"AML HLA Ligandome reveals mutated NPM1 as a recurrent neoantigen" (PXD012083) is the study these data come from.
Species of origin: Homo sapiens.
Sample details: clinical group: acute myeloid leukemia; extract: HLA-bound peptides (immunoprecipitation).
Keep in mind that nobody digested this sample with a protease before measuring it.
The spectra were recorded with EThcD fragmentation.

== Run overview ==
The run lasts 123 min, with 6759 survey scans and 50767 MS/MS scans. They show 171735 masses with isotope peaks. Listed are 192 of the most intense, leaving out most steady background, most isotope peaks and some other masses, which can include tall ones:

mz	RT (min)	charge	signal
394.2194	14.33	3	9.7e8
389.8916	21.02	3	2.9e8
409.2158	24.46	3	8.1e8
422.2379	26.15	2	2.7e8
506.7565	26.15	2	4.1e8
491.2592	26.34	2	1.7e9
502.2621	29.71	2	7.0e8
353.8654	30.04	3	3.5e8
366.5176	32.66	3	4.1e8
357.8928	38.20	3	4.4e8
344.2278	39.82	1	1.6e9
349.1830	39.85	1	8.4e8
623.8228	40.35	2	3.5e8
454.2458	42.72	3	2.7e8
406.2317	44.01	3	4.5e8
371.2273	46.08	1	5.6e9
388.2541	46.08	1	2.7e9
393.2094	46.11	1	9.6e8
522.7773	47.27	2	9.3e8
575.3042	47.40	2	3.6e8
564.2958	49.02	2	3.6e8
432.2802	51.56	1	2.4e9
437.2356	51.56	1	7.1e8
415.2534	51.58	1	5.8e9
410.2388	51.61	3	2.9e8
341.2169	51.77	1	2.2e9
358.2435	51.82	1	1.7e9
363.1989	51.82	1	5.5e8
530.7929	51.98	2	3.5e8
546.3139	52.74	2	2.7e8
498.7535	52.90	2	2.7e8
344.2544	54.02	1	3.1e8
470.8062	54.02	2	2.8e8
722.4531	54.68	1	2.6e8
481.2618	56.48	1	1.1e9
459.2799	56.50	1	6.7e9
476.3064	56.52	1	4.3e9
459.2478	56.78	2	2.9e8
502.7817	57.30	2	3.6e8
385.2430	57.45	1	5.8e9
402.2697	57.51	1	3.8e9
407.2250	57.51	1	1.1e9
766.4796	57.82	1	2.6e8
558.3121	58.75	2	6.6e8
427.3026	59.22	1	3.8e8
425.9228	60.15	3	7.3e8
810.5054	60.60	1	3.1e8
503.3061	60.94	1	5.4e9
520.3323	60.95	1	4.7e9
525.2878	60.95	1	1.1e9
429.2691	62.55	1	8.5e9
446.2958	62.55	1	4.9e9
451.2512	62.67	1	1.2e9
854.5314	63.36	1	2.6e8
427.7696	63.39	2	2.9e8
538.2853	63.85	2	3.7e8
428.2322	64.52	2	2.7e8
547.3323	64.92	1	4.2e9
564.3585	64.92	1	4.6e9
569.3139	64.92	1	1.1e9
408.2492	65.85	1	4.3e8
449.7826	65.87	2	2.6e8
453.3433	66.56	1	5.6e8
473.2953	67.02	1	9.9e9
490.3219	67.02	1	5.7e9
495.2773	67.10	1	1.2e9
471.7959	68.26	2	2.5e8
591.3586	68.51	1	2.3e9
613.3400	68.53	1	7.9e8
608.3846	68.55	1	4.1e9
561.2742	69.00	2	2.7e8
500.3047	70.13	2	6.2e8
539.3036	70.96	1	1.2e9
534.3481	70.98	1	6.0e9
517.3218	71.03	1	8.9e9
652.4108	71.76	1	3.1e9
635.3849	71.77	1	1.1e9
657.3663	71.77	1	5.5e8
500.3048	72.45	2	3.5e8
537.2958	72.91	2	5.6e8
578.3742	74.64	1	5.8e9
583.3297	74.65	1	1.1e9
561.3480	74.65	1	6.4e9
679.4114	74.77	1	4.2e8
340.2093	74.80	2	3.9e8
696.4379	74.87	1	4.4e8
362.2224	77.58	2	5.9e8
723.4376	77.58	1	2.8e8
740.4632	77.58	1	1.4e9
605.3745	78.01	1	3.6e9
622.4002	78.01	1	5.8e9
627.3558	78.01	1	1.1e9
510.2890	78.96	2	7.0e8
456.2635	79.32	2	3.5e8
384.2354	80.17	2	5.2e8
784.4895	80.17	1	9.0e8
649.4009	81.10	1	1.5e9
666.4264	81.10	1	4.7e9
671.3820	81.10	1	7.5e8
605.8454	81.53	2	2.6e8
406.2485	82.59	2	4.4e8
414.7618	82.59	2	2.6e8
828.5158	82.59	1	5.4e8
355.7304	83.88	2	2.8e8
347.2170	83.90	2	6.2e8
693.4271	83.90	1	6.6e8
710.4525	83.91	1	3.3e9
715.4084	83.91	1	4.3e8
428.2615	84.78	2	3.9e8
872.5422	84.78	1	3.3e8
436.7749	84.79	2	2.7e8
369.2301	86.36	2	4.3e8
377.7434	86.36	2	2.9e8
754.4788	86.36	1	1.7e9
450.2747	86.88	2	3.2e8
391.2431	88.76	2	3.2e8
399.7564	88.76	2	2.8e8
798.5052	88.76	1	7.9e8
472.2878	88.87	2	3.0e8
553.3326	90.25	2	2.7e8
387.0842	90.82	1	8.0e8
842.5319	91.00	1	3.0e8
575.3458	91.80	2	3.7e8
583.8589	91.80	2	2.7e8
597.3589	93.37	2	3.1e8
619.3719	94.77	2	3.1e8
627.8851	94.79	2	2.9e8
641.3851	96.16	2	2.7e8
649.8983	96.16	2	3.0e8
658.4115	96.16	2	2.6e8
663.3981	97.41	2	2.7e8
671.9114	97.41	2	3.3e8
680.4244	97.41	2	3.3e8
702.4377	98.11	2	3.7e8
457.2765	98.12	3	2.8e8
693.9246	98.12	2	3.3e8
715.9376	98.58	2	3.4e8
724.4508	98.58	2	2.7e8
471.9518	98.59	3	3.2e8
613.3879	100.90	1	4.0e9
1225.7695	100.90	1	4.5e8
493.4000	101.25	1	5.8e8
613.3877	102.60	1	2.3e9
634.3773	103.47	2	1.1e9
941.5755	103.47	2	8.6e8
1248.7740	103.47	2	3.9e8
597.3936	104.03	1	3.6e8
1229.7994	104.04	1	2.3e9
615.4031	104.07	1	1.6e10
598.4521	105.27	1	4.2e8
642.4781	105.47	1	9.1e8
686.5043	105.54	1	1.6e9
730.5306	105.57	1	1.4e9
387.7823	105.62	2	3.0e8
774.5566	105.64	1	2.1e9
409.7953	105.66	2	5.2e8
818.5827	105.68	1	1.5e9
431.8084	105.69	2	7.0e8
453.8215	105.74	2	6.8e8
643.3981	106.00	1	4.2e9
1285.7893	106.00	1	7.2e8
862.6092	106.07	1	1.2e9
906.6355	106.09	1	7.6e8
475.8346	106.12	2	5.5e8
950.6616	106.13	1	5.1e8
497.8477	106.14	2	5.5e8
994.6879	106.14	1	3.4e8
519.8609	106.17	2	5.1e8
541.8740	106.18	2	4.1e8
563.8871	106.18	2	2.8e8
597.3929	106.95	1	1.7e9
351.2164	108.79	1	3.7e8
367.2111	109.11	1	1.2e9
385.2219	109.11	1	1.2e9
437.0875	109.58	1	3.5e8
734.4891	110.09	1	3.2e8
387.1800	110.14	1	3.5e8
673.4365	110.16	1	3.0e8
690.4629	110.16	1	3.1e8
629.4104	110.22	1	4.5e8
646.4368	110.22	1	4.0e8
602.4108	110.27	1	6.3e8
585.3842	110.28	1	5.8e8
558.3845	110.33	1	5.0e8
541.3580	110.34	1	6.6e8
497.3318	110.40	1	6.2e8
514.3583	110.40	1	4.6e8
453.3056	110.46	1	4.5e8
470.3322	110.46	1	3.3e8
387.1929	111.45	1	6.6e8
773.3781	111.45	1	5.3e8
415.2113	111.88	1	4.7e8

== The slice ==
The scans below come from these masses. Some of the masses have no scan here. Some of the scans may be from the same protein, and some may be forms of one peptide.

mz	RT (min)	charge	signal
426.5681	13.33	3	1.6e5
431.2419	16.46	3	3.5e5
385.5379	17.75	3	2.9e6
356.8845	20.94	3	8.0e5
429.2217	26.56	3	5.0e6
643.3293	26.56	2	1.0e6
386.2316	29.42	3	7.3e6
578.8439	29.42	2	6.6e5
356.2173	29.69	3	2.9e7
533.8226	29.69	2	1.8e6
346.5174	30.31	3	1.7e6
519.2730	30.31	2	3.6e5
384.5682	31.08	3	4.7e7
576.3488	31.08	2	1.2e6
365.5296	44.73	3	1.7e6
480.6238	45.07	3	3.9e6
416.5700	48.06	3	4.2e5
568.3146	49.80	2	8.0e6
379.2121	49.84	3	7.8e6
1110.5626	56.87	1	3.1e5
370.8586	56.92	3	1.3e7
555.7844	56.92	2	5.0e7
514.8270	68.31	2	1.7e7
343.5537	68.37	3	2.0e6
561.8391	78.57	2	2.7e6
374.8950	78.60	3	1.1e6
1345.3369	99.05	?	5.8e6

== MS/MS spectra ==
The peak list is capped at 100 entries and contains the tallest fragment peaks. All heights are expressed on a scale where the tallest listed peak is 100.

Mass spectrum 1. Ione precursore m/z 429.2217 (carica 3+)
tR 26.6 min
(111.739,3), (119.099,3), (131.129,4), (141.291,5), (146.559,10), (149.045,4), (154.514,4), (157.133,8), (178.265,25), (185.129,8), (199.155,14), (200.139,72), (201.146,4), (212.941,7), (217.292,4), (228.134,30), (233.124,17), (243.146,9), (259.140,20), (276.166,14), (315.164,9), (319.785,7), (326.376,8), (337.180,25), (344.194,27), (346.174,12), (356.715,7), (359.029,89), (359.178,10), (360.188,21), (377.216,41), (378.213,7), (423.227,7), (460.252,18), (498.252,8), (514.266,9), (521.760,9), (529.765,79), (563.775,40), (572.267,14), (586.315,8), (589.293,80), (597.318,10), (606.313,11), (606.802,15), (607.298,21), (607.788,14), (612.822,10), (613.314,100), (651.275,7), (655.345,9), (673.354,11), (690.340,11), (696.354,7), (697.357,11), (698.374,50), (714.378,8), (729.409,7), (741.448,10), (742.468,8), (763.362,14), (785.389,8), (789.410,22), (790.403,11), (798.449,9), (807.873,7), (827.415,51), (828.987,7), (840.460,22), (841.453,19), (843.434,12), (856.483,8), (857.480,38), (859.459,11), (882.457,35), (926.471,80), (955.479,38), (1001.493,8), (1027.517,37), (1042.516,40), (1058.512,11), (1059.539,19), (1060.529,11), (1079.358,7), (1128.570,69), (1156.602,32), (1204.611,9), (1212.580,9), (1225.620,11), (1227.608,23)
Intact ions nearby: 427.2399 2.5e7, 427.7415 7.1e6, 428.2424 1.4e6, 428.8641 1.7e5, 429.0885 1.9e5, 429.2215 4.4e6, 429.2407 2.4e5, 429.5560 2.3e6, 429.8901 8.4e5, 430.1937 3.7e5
Peptide matches:
  NISQETVHTTR - 0.99
Protein: Exocyst complex component 6 (EXOC6, Q8TAG9)
Annotation:
- a2, 200.139
- b2, 228.134
- y2-NH3, 259.140
- y2, 276.166
- b3, 315.164
- y3-NH3, 360.188
- y3, 377.216
- c4, 460.252
- z4, 498.252
- y4, 514.266
- z9++, 521.760
- y9++, 529.765
- b5, 572.267
- y10++, 586.315
- c5, 589.293
- z5, 597.318
- c6, 690.340
- y6-NH3, 697.357
- z6, 698.374
- y6, 714.378
- c7, 789.410
- z7, 827.415
- y7, 843.434
- c8, 926.471
- z8, 955.479
- c9, 1027.517
- z9, 1042.516
- y9, 1058.512
- c10, 1128.570
- z10+H, 1156.602

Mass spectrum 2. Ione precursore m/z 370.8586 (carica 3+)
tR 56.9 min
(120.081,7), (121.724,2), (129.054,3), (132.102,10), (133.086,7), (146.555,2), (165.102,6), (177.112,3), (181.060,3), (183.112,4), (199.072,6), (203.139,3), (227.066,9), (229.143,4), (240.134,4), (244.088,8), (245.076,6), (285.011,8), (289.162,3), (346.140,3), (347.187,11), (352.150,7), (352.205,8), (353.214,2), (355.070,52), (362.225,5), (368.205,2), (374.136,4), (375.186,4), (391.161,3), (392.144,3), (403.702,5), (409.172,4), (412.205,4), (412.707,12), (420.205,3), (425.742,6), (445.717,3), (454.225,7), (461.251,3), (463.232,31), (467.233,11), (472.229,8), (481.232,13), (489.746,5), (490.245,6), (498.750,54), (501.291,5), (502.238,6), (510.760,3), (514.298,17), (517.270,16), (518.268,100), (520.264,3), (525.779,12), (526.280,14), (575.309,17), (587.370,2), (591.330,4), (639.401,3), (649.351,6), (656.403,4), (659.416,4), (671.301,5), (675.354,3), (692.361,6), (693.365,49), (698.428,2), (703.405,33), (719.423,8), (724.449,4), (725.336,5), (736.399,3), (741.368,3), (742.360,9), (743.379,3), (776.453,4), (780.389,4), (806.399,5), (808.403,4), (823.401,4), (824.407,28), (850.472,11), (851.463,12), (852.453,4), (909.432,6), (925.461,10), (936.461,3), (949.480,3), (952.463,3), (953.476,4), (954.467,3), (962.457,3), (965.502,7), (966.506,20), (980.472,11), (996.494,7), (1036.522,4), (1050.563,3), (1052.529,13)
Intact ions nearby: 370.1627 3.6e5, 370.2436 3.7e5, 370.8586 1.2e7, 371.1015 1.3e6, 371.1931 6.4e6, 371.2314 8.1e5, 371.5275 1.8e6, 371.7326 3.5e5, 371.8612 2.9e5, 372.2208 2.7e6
Peptide matches:
  EDFKRMTAL - 0.99
Protein: Carnitine O-palmitoyltransferase 1, liver isoform (CPT1A, P50416)
Annotation:
- immonium F, 120.081
- y1, 132.102
- y2, 203.139
- b2-H2O, 227.066
- b2, 245.076
- c5++, 347.187
- z6++, 352.205
- b3-H2O, 374.136
- b3, 392.144
- c3, 409.172
- c6++, 412.707
- z7++, 425.742
- b7-H2O++, 445.717
- c7++, 463.232
- b8-H2O++, 481.232
- c8++, 498.750
- z5, 575.309
- y5, 591.330
- c5-H, 692.361
- c5, 693.365
- z6, 703.405
- y6, 719.423
- c6-H, 823.401
- c6, 824.407
- z7, 850.472
- c7, 925.461
- z8, 965.502
- z8+H, 966.506
- c8, 996.494

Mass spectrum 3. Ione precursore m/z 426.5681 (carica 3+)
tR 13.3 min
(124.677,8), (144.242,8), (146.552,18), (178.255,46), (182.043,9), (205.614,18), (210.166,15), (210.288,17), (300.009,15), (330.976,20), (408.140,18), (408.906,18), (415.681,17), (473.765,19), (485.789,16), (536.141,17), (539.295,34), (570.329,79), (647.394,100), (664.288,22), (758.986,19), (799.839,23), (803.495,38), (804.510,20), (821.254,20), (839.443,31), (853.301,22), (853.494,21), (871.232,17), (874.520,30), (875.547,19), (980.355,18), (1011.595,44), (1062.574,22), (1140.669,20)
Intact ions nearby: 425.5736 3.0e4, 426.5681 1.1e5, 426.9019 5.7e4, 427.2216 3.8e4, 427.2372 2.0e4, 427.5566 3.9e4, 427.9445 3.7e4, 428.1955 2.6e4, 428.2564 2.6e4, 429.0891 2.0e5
Peptide matches:
  TVMGLKRAHQH - 0.99
Protein: Peroxisomal membrane protein PMP34 (SLC25A17, O43808)
Annotation:
- y8++, 473.765
- y9++, 539.295
- c10++, 570.329
- c6, 647.394
- c7, 803.495
- c8, 874.520
- c9, 1011.595
- z9+H, 1062.574

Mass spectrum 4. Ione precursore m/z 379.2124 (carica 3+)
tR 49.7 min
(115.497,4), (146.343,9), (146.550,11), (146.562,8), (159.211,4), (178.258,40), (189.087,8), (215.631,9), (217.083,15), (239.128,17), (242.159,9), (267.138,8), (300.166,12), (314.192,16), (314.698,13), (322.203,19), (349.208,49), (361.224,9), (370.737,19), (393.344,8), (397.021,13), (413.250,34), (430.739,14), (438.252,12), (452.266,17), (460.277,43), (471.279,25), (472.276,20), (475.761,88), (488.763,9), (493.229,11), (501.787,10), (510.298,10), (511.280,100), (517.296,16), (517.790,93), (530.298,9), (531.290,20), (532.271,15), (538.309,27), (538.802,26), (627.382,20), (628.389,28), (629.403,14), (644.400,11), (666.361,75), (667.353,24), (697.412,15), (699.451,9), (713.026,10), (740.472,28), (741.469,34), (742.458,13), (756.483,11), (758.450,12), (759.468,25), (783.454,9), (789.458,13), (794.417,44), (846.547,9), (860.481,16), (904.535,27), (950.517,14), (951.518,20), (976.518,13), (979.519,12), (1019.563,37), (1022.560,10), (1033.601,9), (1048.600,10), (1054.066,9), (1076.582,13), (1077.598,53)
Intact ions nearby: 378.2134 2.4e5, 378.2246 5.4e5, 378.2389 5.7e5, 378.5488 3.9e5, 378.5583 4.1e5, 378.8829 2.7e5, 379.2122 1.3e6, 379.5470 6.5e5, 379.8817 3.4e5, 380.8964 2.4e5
Peptide matches:
  TDYLRQRAL - 0.99
Protein: Pericentriolar material 1 protein (PCM1, Q15154)
Annotation:
- a2, 189.087
- b2, 217.083
- z5++, 314.192
- y5++, 322.203
- z6++, 370.737
- z7++, 452.266
- y7++, 460.277
- z4, 471.279
- c7++, 475.761
- b4, 493.229
- c8++, 511.280
- y8++, 517.790
- z5, 627.382
- z5+H, 628.389
- c5, 666.361
- z6, 740.472
- z6+H, 741.469
- y6, 756.483
- c6, 794.417
- z7+H, 904.535
- c7, 950.517
- z8+H, 1019.563

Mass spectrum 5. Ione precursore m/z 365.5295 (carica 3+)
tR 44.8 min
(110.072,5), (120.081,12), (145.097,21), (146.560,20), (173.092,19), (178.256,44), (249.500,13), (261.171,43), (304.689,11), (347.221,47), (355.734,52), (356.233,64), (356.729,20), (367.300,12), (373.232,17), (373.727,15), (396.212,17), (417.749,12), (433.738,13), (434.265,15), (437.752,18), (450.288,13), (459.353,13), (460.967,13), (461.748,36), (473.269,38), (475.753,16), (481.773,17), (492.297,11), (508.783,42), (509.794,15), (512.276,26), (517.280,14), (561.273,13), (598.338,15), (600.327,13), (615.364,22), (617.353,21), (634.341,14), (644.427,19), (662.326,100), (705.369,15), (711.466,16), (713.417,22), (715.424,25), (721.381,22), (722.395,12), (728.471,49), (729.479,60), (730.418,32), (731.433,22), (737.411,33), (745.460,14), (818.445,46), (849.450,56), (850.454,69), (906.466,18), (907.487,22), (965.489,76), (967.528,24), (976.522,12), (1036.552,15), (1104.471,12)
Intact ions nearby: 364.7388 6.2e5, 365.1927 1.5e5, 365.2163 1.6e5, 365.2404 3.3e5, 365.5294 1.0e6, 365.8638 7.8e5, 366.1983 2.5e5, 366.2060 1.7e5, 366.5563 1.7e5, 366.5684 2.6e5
Peptide matches:
  ATGQWTRFK - 0.99
Protein: Negative elongation factor A (NELFA, Q9H3P2)
Annotation:
- immonium F, 120.081
- a2, 145.097
- b2, 173.092
- z3, 434.265
- y3, 450.288
- y7++, 461.748
- y8++, 512.276
- c5, 561.273
- c6, 662.326
- z5, 721.381
- z5+H, 722.395
- y5, 737.411
- z6, 849.450
- z6+H, 850.454
- z7, 906.466
- c8, 965.489

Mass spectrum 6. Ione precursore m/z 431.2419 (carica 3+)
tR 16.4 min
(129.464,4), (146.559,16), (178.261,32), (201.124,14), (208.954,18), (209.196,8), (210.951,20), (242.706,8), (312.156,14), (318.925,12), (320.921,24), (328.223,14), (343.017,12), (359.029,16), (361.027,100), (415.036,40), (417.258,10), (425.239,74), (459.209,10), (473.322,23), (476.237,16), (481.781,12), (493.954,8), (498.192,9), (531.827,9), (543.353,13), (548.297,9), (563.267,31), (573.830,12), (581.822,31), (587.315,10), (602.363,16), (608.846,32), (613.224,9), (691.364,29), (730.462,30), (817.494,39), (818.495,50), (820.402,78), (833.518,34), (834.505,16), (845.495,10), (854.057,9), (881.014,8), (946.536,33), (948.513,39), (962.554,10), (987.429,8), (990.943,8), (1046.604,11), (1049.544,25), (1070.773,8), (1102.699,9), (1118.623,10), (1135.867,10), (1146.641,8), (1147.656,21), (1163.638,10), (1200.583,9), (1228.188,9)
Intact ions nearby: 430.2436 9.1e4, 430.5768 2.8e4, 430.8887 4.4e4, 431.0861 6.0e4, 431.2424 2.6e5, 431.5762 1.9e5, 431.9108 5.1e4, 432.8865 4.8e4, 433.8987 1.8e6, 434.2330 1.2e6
Peptide matches:
  ETVESKEKTLK - 0.99
Protein: PHD finger protein 3 (PHF3, Q92576)
Annotation:
- internal TV, 201.124
- b3-H2O, 312.156
- y7++, 417.258
- prec-H2O+++, 425.239
- b4, 459.209
- z4, 473.322
- c4, 476.237
- y8++, 481.781
- c5, 563.267
- z10++, 573.830
- c10++, 581.822
- z5, 602.363
- c6, 691.364
- z6, 730.462
- z7, 817.494
- z7+H, 818.495
- c7, 820.402
- y7, 833.518
- z8, 946.536
- c8, 948.513
- y8, 962.554
- c9, 1049.544
- z10, 1146.641
- z10+H, 1147.656

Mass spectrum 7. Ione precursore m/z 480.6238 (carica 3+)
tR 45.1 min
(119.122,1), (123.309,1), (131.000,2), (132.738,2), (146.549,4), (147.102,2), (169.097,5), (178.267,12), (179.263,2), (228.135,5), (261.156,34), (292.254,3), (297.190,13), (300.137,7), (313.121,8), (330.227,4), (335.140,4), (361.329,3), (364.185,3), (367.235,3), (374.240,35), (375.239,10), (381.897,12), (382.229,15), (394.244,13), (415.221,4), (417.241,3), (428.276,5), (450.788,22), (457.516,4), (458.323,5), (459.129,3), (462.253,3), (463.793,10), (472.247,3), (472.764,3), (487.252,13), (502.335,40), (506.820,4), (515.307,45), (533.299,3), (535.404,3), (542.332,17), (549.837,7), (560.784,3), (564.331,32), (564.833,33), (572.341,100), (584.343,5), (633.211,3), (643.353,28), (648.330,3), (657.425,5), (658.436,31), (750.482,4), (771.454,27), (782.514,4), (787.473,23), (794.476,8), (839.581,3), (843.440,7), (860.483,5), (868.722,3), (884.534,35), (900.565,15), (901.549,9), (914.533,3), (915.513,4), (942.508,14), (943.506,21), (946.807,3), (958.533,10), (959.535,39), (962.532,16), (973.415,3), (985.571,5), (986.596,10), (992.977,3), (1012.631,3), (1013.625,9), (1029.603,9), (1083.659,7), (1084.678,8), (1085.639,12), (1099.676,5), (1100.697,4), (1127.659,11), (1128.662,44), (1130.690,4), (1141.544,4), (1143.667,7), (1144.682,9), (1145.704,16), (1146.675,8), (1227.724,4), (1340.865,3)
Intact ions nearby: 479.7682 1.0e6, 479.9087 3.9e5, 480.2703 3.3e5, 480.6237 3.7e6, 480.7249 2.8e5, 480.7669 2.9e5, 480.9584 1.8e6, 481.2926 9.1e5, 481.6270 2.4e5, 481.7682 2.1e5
Peptide matches: unassigned

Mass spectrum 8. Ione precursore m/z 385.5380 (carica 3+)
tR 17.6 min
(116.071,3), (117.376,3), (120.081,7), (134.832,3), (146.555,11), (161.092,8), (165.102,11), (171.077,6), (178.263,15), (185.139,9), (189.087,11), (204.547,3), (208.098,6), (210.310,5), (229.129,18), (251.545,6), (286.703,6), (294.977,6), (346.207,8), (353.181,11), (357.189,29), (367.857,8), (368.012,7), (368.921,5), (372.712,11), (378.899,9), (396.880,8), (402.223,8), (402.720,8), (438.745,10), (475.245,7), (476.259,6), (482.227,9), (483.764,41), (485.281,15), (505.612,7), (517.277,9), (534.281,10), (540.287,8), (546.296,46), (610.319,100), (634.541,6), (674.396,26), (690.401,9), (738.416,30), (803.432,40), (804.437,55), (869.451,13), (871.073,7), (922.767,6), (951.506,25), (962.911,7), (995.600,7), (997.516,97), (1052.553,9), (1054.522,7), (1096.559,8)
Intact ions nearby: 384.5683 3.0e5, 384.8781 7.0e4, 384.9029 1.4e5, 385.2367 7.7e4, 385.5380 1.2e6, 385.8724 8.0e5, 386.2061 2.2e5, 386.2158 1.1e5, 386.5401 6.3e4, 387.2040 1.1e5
Peptide matches:
  STFEKKMQR - 0.99
Protein: Vacuolar protein sorting-associated protein 37A (VPS37A, Q8NEZ2)
Annotation:
- immonium F, 120.081
- a2, 161.092
- b2-H2O, 171.077
- b2, 189.087
- c3, 353.181
- z6++, 402.223
- y7-NH3++, 475.245
- c4, 482.227
- y7++, 483.764
- internal EKKM, 517.277
- y8++, 534.281
- z4, 546.296
- c5, 610.319
- z5, 674.396
- y5, 690.401
- c6, 738.416
- z6, 803.432
- z6+H, 804.437
- c7, 869.451
- z7+H, 951.506
- c8, 997.516
- z8+H, 1052.553

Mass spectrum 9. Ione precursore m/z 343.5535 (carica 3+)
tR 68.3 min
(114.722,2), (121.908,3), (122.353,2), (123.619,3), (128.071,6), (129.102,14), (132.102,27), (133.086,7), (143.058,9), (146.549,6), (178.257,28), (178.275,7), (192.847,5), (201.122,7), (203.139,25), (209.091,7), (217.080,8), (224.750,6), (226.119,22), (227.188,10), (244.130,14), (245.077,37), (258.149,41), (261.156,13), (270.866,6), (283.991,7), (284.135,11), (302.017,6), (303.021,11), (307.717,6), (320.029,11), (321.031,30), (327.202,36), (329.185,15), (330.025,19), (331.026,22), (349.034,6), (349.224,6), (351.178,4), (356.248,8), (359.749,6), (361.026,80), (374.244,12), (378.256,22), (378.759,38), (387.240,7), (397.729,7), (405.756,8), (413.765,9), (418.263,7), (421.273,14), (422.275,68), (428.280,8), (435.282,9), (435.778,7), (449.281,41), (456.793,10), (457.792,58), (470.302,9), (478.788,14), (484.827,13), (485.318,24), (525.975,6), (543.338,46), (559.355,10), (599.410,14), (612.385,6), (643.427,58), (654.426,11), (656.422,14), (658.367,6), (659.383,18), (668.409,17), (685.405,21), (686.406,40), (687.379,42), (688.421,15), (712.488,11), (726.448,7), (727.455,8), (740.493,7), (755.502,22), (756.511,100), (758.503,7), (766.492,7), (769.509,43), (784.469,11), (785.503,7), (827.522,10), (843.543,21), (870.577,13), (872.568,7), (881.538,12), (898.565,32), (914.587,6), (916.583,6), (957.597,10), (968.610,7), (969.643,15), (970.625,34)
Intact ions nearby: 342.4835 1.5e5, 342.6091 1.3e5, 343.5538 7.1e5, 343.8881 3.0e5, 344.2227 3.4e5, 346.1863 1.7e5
Peptide matches:
  DKLIRISAL - 0.99
Protein: Protein-glutamine gamma-glutamyltransferase 5 (TGM5, O43548)
Annotation:
- y1, 132.102
- y2, 203.139
- b2-H2O, 226.119
- b2, 244.130
- c2, 261.156
- c3, 374.244
- c6++, 378.759
- z4, 387.240
- b7++, 413.765
- c7++, 422.275
- b8++, 449.281
- c8++, 457.792
- b4, 470.302
- z5, 543.338
- y5, 559.355
- c5, 643.427
- y6-H2O, 654.426
- z6, 656.422
- c6-H, 755.502
- c6, 756.511
- z7, 769.509
- c7, 843.543
- c8, 914.587

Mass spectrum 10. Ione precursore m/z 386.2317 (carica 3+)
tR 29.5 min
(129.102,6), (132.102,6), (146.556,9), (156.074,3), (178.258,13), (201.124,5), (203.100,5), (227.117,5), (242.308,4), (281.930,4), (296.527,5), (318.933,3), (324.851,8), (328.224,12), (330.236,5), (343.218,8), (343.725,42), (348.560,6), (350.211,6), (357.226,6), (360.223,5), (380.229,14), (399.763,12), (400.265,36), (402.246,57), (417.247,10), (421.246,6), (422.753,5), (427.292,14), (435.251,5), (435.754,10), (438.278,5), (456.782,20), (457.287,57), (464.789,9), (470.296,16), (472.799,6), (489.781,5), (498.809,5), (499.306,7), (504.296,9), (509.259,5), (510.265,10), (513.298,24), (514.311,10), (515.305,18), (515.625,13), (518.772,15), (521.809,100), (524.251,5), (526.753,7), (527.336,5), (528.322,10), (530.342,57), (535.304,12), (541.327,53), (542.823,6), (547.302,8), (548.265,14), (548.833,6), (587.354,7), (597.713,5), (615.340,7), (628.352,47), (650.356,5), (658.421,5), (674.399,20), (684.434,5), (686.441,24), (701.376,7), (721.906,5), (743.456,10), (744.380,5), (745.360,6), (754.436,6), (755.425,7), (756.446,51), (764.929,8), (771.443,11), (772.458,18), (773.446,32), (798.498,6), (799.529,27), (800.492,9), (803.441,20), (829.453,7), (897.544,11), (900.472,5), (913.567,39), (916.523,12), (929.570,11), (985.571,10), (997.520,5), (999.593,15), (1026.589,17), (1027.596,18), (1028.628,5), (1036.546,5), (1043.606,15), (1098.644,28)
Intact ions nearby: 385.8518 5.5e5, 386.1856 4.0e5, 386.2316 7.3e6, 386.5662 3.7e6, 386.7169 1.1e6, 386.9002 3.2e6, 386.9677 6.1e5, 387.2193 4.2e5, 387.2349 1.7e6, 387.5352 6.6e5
Peptide matches:
  EVRKRLNEL - 0.99
Protein: Pericentriolar material 1 protein (PCM1, Q15154)
Annotation:
- y1, 132.102
- a2, 201.124
- y8+++, 343.218
- c5++, 343.725
- a3, 357.226
- prec-H2O+++, 380.229
- c6++, 400.265
- c3, 402.246
- z7++, 456.782
- c7++, 457.287
- y7++, 464.789
- b8-H2O++, 504.296
- b8++, 513.298
- c8++, 521.809
- c4, 530.342
- z5, 628.352
- c5, 686.441
- z6, 756.446
- y6, 772.458
- c6, 799.529
- c7, 913.567

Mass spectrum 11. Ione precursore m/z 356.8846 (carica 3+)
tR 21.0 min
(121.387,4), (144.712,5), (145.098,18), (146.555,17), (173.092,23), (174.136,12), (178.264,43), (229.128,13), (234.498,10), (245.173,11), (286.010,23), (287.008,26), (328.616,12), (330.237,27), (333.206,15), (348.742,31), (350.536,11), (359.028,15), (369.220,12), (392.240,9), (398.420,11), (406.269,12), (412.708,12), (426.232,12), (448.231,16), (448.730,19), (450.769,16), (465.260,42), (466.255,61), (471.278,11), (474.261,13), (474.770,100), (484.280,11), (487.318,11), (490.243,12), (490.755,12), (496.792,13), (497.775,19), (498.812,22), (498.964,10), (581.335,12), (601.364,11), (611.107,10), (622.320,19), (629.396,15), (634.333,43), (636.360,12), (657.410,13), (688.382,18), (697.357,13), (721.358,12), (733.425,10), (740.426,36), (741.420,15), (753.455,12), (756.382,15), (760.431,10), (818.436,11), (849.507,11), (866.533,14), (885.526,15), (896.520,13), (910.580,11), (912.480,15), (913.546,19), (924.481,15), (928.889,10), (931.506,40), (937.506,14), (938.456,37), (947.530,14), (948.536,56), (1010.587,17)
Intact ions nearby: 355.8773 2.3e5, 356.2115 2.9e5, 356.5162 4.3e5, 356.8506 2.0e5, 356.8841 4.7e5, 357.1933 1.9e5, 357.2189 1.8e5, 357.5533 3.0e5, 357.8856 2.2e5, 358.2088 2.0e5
Peptide matches: no reliable match

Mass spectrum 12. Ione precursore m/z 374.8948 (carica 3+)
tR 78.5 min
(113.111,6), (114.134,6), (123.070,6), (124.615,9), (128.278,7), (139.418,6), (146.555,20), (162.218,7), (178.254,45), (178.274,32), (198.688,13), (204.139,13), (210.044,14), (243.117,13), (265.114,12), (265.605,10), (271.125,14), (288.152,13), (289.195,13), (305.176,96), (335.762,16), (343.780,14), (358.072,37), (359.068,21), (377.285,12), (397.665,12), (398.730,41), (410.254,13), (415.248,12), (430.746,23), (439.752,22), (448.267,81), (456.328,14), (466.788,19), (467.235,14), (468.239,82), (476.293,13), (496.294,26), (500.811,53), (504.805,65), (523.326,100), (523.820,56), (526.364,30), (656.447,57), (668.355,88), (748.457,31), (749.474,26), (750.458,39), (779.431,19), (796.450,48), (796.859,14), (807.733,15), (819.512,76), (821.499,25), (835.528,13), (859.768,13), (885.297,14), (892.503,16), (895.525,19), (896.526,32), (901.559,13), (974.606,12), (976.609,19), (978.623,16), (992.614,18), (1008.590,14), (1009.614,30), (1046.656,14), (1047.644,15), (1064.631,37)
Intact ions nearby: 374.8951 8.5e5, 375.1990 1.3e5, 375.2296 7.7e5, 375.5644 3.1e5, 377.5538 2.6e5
Peptide matches:
  MRYSLKVLL - 0.99
Protein: Carnitine O-palmitoyltransferase 1, liver isoform (CPT1A, P50416)
Annotation:
- b2-NH3, 271.125
- b2, 288.152
- c2, 305.176
- c6++, 398.730
- z7++, 410.254
- b7-H2O++, 430.746
- b7++, 439.752
- c7++, 448.267
- z4, 456.328
- c3-H, 467.235
- c3, 468.239
- b8++, 496.294
- c8++, 504.805
- z6, 656.447
- c5, 668.355
- b6, 779.431
- c6, 796.450
- z7, 819.512
- y7, 835.528
- c7, 895.525
- y8-NH3, 974.606
- c8, 1008.590

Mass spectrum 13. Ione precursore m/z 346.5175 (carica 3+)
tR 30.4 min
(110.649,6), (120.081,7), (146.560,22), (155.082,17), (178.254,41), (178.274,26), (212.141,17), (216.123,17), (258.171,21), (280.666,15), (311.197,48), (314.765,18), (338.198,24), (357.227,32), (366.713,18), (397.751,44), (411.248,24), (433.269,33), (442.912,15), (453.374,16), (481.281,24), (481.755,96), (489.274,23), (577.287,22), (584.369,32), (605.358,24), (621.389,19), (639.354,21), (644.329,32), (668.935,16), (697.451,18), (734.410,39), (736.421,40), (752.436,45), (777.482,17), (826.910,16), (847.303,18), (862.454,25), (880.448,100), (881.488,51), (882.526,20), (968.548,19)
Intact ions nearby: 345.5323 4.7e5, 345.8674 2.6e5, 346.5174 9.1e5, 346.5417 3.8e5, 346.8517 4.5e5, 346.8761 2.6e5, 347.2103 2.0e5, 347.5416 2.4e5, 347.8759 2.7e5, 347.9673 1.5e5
Peptide matches:
  EASEPIHVR - 0.99
Protein: Exonuclease 1 (EXO1, Q9UQ84)
Annotation:
- z2, 258.171
- y5++, 311.197
- y6-H2O++, 366.713
- y3, 411.248
- z5, 605.358
- y5, 621.389
- c6, 644.329
- z6, 734.410
- c8, 880.448

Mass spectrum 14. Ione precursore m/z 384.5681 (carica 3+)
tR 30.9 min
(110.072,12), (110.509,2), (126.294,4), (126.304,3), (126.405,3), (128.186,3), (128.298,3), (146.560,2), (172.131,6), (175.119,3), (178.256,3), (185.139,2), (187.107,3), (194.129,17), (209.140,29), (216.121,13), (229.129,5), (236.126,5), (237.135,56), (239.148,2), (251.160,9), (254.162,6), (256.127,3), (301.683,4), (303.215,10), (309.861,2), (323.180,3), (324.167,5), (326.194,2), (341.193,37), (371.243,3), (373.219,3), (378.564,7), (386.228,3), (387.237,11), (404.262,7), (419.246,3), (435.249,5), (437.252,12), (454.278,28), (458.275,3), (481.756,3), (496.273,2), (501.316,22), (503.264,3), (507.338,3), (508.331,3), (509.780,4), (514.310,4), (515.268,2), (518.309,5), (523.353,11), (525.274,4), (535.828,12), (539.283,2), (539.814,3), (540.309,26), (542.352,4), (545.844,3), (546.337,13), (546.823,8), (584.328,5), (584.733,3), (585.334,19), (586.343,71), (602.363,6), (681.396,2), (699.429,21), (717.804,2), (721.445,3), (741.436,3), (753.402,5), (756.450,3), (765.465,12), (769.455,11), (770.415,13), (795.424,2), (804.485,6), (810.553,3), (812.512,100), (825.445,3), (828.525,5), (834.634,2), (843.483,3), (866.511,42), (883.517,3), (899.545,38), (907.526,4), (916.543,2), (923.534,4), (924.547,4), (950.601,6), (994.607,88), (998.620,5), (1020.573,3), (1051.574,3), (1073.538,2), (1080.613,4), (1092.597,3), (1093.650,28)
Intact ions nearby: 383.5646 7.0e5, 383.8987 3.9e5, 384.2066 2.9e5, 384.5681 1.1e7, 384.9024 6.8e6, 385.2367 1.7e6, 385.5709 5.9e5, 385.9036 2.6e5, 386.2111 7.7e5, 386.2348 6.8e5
Peptide matches:
  HVSLITPTKR - 0.99
Protein: AN1-type zinc finger protein 3 (ZFAND3, Q9H8U3)
Annotation:
- immonium H, 110.072
- y1, 175.119
- internal VS, 187.107
- a2, 209.140
- b2, 237.135
- y4++, 251.160
- c2, 254.162
- y5++, 301.683
- y2, 303.215
- b3, 324.167
- b6++, 326.194
- c3, 341.193
- prec-H2O+++, 378.564
- y3-NH3, 387.237
- y3, 404.262
- b4-H2O, 419.246
- b4, 437.252
- c4, 454.278
- y4, 501.316
- y5-NH3, 585.334
- z5, 586.343
- y5, 602.363
- z6, 699.429
- c7, 765.465
- z7, 812.512
- y7, 828.525
- c8, 866.511
- z8, 899.545
- c9, 994.607
- z9, 998.620

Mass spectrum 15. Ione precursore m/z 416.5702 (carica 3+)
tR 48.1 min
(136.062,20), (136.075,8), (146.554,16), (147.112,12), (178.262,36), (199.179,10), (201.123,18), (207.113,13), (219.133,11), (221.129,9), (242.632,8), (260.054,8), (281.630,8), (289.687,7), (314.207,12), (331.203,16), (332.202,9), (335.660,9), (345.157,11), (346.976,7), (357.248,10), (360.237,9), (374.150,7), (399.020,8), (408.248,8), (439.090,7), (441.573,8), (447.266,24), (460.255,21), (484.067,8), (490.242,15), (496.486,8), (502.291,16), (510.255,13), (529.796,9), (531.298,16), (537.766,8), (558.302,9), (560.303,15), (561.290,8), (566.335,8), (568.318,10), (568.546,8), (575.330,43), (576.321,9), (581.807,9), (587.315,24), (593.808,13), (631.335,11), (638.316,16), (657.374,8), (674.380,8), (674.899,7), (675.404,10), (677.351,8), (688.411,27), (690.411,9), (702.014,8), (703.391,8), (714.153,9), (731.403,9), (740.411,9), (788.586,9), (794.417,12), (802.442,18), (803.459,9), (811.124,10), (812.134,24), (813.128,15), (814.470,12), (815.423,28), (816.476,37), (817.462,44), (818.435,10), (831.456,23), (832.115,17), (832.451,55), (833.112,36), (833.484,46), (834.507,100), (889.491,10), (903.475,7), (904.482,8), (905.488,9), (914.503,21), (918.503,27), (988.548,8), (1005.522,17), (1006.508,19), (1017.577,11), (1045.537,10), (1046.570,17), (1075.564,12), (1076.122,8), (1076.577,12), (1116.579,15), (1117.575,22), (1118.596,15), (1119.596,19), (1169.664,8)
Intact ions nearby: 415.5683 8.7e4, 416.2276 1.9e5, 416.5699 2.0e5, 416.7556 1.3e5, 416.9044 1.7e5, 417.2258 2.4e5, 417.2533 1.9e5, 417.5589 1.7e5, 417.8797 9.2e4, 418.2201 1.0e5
Peptide matches:
  SVRSQLETSLK - 0.99
Protein: Aflatoxin B1 aldehyde reductase member 2 (AKR7A2, O43488) (or a close relative)
Annotation:
- y1, 147.112
- b4-NH3++, 207.113
- c3, 360.237
- c4, 447.266
- y9++, 531.298
- b5, 558.302
- y5-NH3, 560.303
- z5, 561.290
- c5, 575.330
- z6, 674.380
- c6, 688.411
- y6, 690.411
- z7, 802.442
- c7, 817.462
- z8, 889.491
- y8, 905.488
- c8, 918.503
- c9, 1005.522
- c10, 1118.596
- c10 isotope, 1119.596

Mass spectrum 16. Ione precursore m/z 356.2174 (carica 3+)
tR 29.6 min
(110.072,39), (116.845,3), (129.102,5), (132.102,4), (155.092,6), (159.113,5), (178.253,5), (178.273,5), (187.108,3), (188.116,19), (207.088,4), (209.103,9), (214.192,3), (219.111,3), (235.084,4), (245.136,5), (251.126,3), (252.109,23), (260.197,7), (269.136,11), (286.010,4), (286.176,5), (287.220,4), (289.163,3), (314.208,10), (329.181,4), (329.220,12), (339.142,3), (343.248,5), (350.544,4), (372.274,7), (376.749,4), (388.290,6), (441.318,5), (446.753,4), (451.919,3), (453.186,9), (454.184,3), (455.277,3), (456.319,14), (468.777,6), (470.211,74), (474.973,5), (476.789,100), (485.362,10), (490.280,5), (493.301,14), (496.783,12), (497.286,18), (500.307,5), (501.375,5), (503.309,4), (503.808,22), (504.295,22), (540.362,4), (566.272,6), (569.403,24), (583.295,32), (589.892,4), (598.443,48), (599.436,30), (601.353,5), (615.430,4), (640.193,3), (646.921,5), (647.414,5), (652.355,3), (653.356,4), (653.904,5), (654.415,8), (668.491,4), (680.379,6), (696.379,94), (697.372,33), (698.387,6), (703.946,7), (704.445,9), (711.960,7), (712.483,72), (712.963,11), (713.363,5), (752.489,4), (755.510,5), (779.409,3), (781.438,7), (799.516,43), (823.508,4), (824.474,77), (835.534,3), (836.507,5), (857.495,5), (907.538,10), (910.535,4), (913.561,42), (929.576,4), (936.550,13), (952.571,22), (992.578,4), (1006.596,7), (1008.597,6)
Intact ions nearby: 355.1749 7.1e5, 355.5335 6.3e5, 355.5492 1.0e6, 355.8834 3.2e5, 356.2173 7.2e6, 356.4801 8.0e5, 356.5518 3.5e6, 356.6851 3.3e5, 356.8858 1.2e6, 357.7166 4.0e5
Peptide matches:
  HNSNIIKKL - 0.99
Protein: TATA element modulatory factor (TMF1, P82094)
Annotation:
- immonium H, 110.072
- y1, 132.102
- c1, 155.092
- b2-NH3, 235.084
- b2, 252.109
- y2, 260.197
- c2, 269.136
- b3, 339.142
- prec-NH3+++, 350.544
- z3, 372.274
- y3, 388.290
- b4, 453.186
- c4, 470.211
- c8++, 476.789
- z4, 485.362
- y4, 501.375
- b5, 566.272
- c5, 583.295
- z5, 598.443
- c6, 696.379
- z6, 712.483
- z7, 799.516
- c7, 824.474
- z8, 913.561
- y8, 929.576
- c8, 952.571

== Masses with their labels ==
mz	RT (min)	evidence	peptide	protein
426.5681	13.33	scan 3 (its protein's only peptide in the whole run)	TVMGLKRAHQH	SLC25A17 (rests on one peptide)
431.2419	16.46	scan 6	ETVESKEKTLK	PHF3
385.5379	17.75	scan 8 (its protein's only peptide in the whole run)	STFEKKMQR	VPS37A (rests on one peptide)
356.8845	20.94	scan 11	no label	-
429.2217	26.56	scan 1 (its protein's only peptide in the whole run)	NISQETVHTTR	EXOC6 (rests on one peptide)
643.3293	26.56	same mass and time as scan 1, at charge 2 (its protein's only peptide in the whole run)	NISQETVHTTR	EXOC6 (rests on one peptide)
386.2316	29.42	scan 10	EVRKRLNEL	PCM1
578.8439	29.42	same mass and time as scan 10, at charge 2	EVRKRLNEL	PCM1
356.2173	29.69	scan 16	HNSNIIKKL	TMF1
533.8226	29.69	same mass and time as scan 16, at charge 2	HNSNIIKKL	TMF1
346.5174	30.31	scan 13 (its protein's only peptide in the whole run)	EASEPIHVR	EXO1 (rests on one peptide)
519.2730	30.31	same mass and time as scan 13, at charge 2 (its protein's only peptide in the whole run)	EASEPIHVR	EXO1 (rests on one peptide)
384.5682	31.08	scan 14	HVSLITPTKR	ZFAND3
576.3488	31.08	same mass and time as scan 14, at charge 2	HVSLITPTKR	ZFAND3
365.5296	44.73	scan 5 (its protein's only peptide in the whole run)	ATGQWTRFK	NELFA (rests on one peptide)
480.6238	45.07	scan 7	no label	-
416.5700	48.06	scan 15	SVRSQLETSLK	AKR7A2 (or a close relative)
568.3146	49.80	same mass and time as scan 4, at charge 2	TDYLRQRAL	PCM1
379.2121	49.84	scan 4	TDYLRQRAL	PCM1
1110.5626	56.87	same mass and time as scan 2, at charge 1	EDFKRMTAL	CPT1A
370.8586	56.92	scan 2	EDFKRMTAL	CPT1A
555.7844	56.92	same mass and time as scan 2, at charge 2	EDFKRMTAL	CPT1A
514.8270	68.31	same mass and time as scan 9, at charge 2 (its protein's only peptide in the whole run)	DKLIRISAL	TGM5 (rests on one peptide)
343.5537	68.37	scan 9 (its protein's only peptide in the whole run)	DKLIRISAL	TGM5 (rests on one peptide)
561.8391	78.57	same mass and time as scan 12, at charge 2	MRYSLKVLL	CPT1A
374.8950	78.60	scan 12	MRYSLKVLL	CPT1A
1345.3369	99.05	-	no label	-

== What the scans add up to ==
- Scans 2 and 12: 2 peptides of Carnitine O-palmitoyltransferase 1, liver isoform (CPT1A, P50416). These scans cover residues 122-130 and 197-205 of its 773 residues.
- Scans 4 and 10: 2 peptides of Pericentriolar material 1 protein (PCM1, Q15154). These scans cover residues 495-503 and 1415-1423 of its 2024 residues.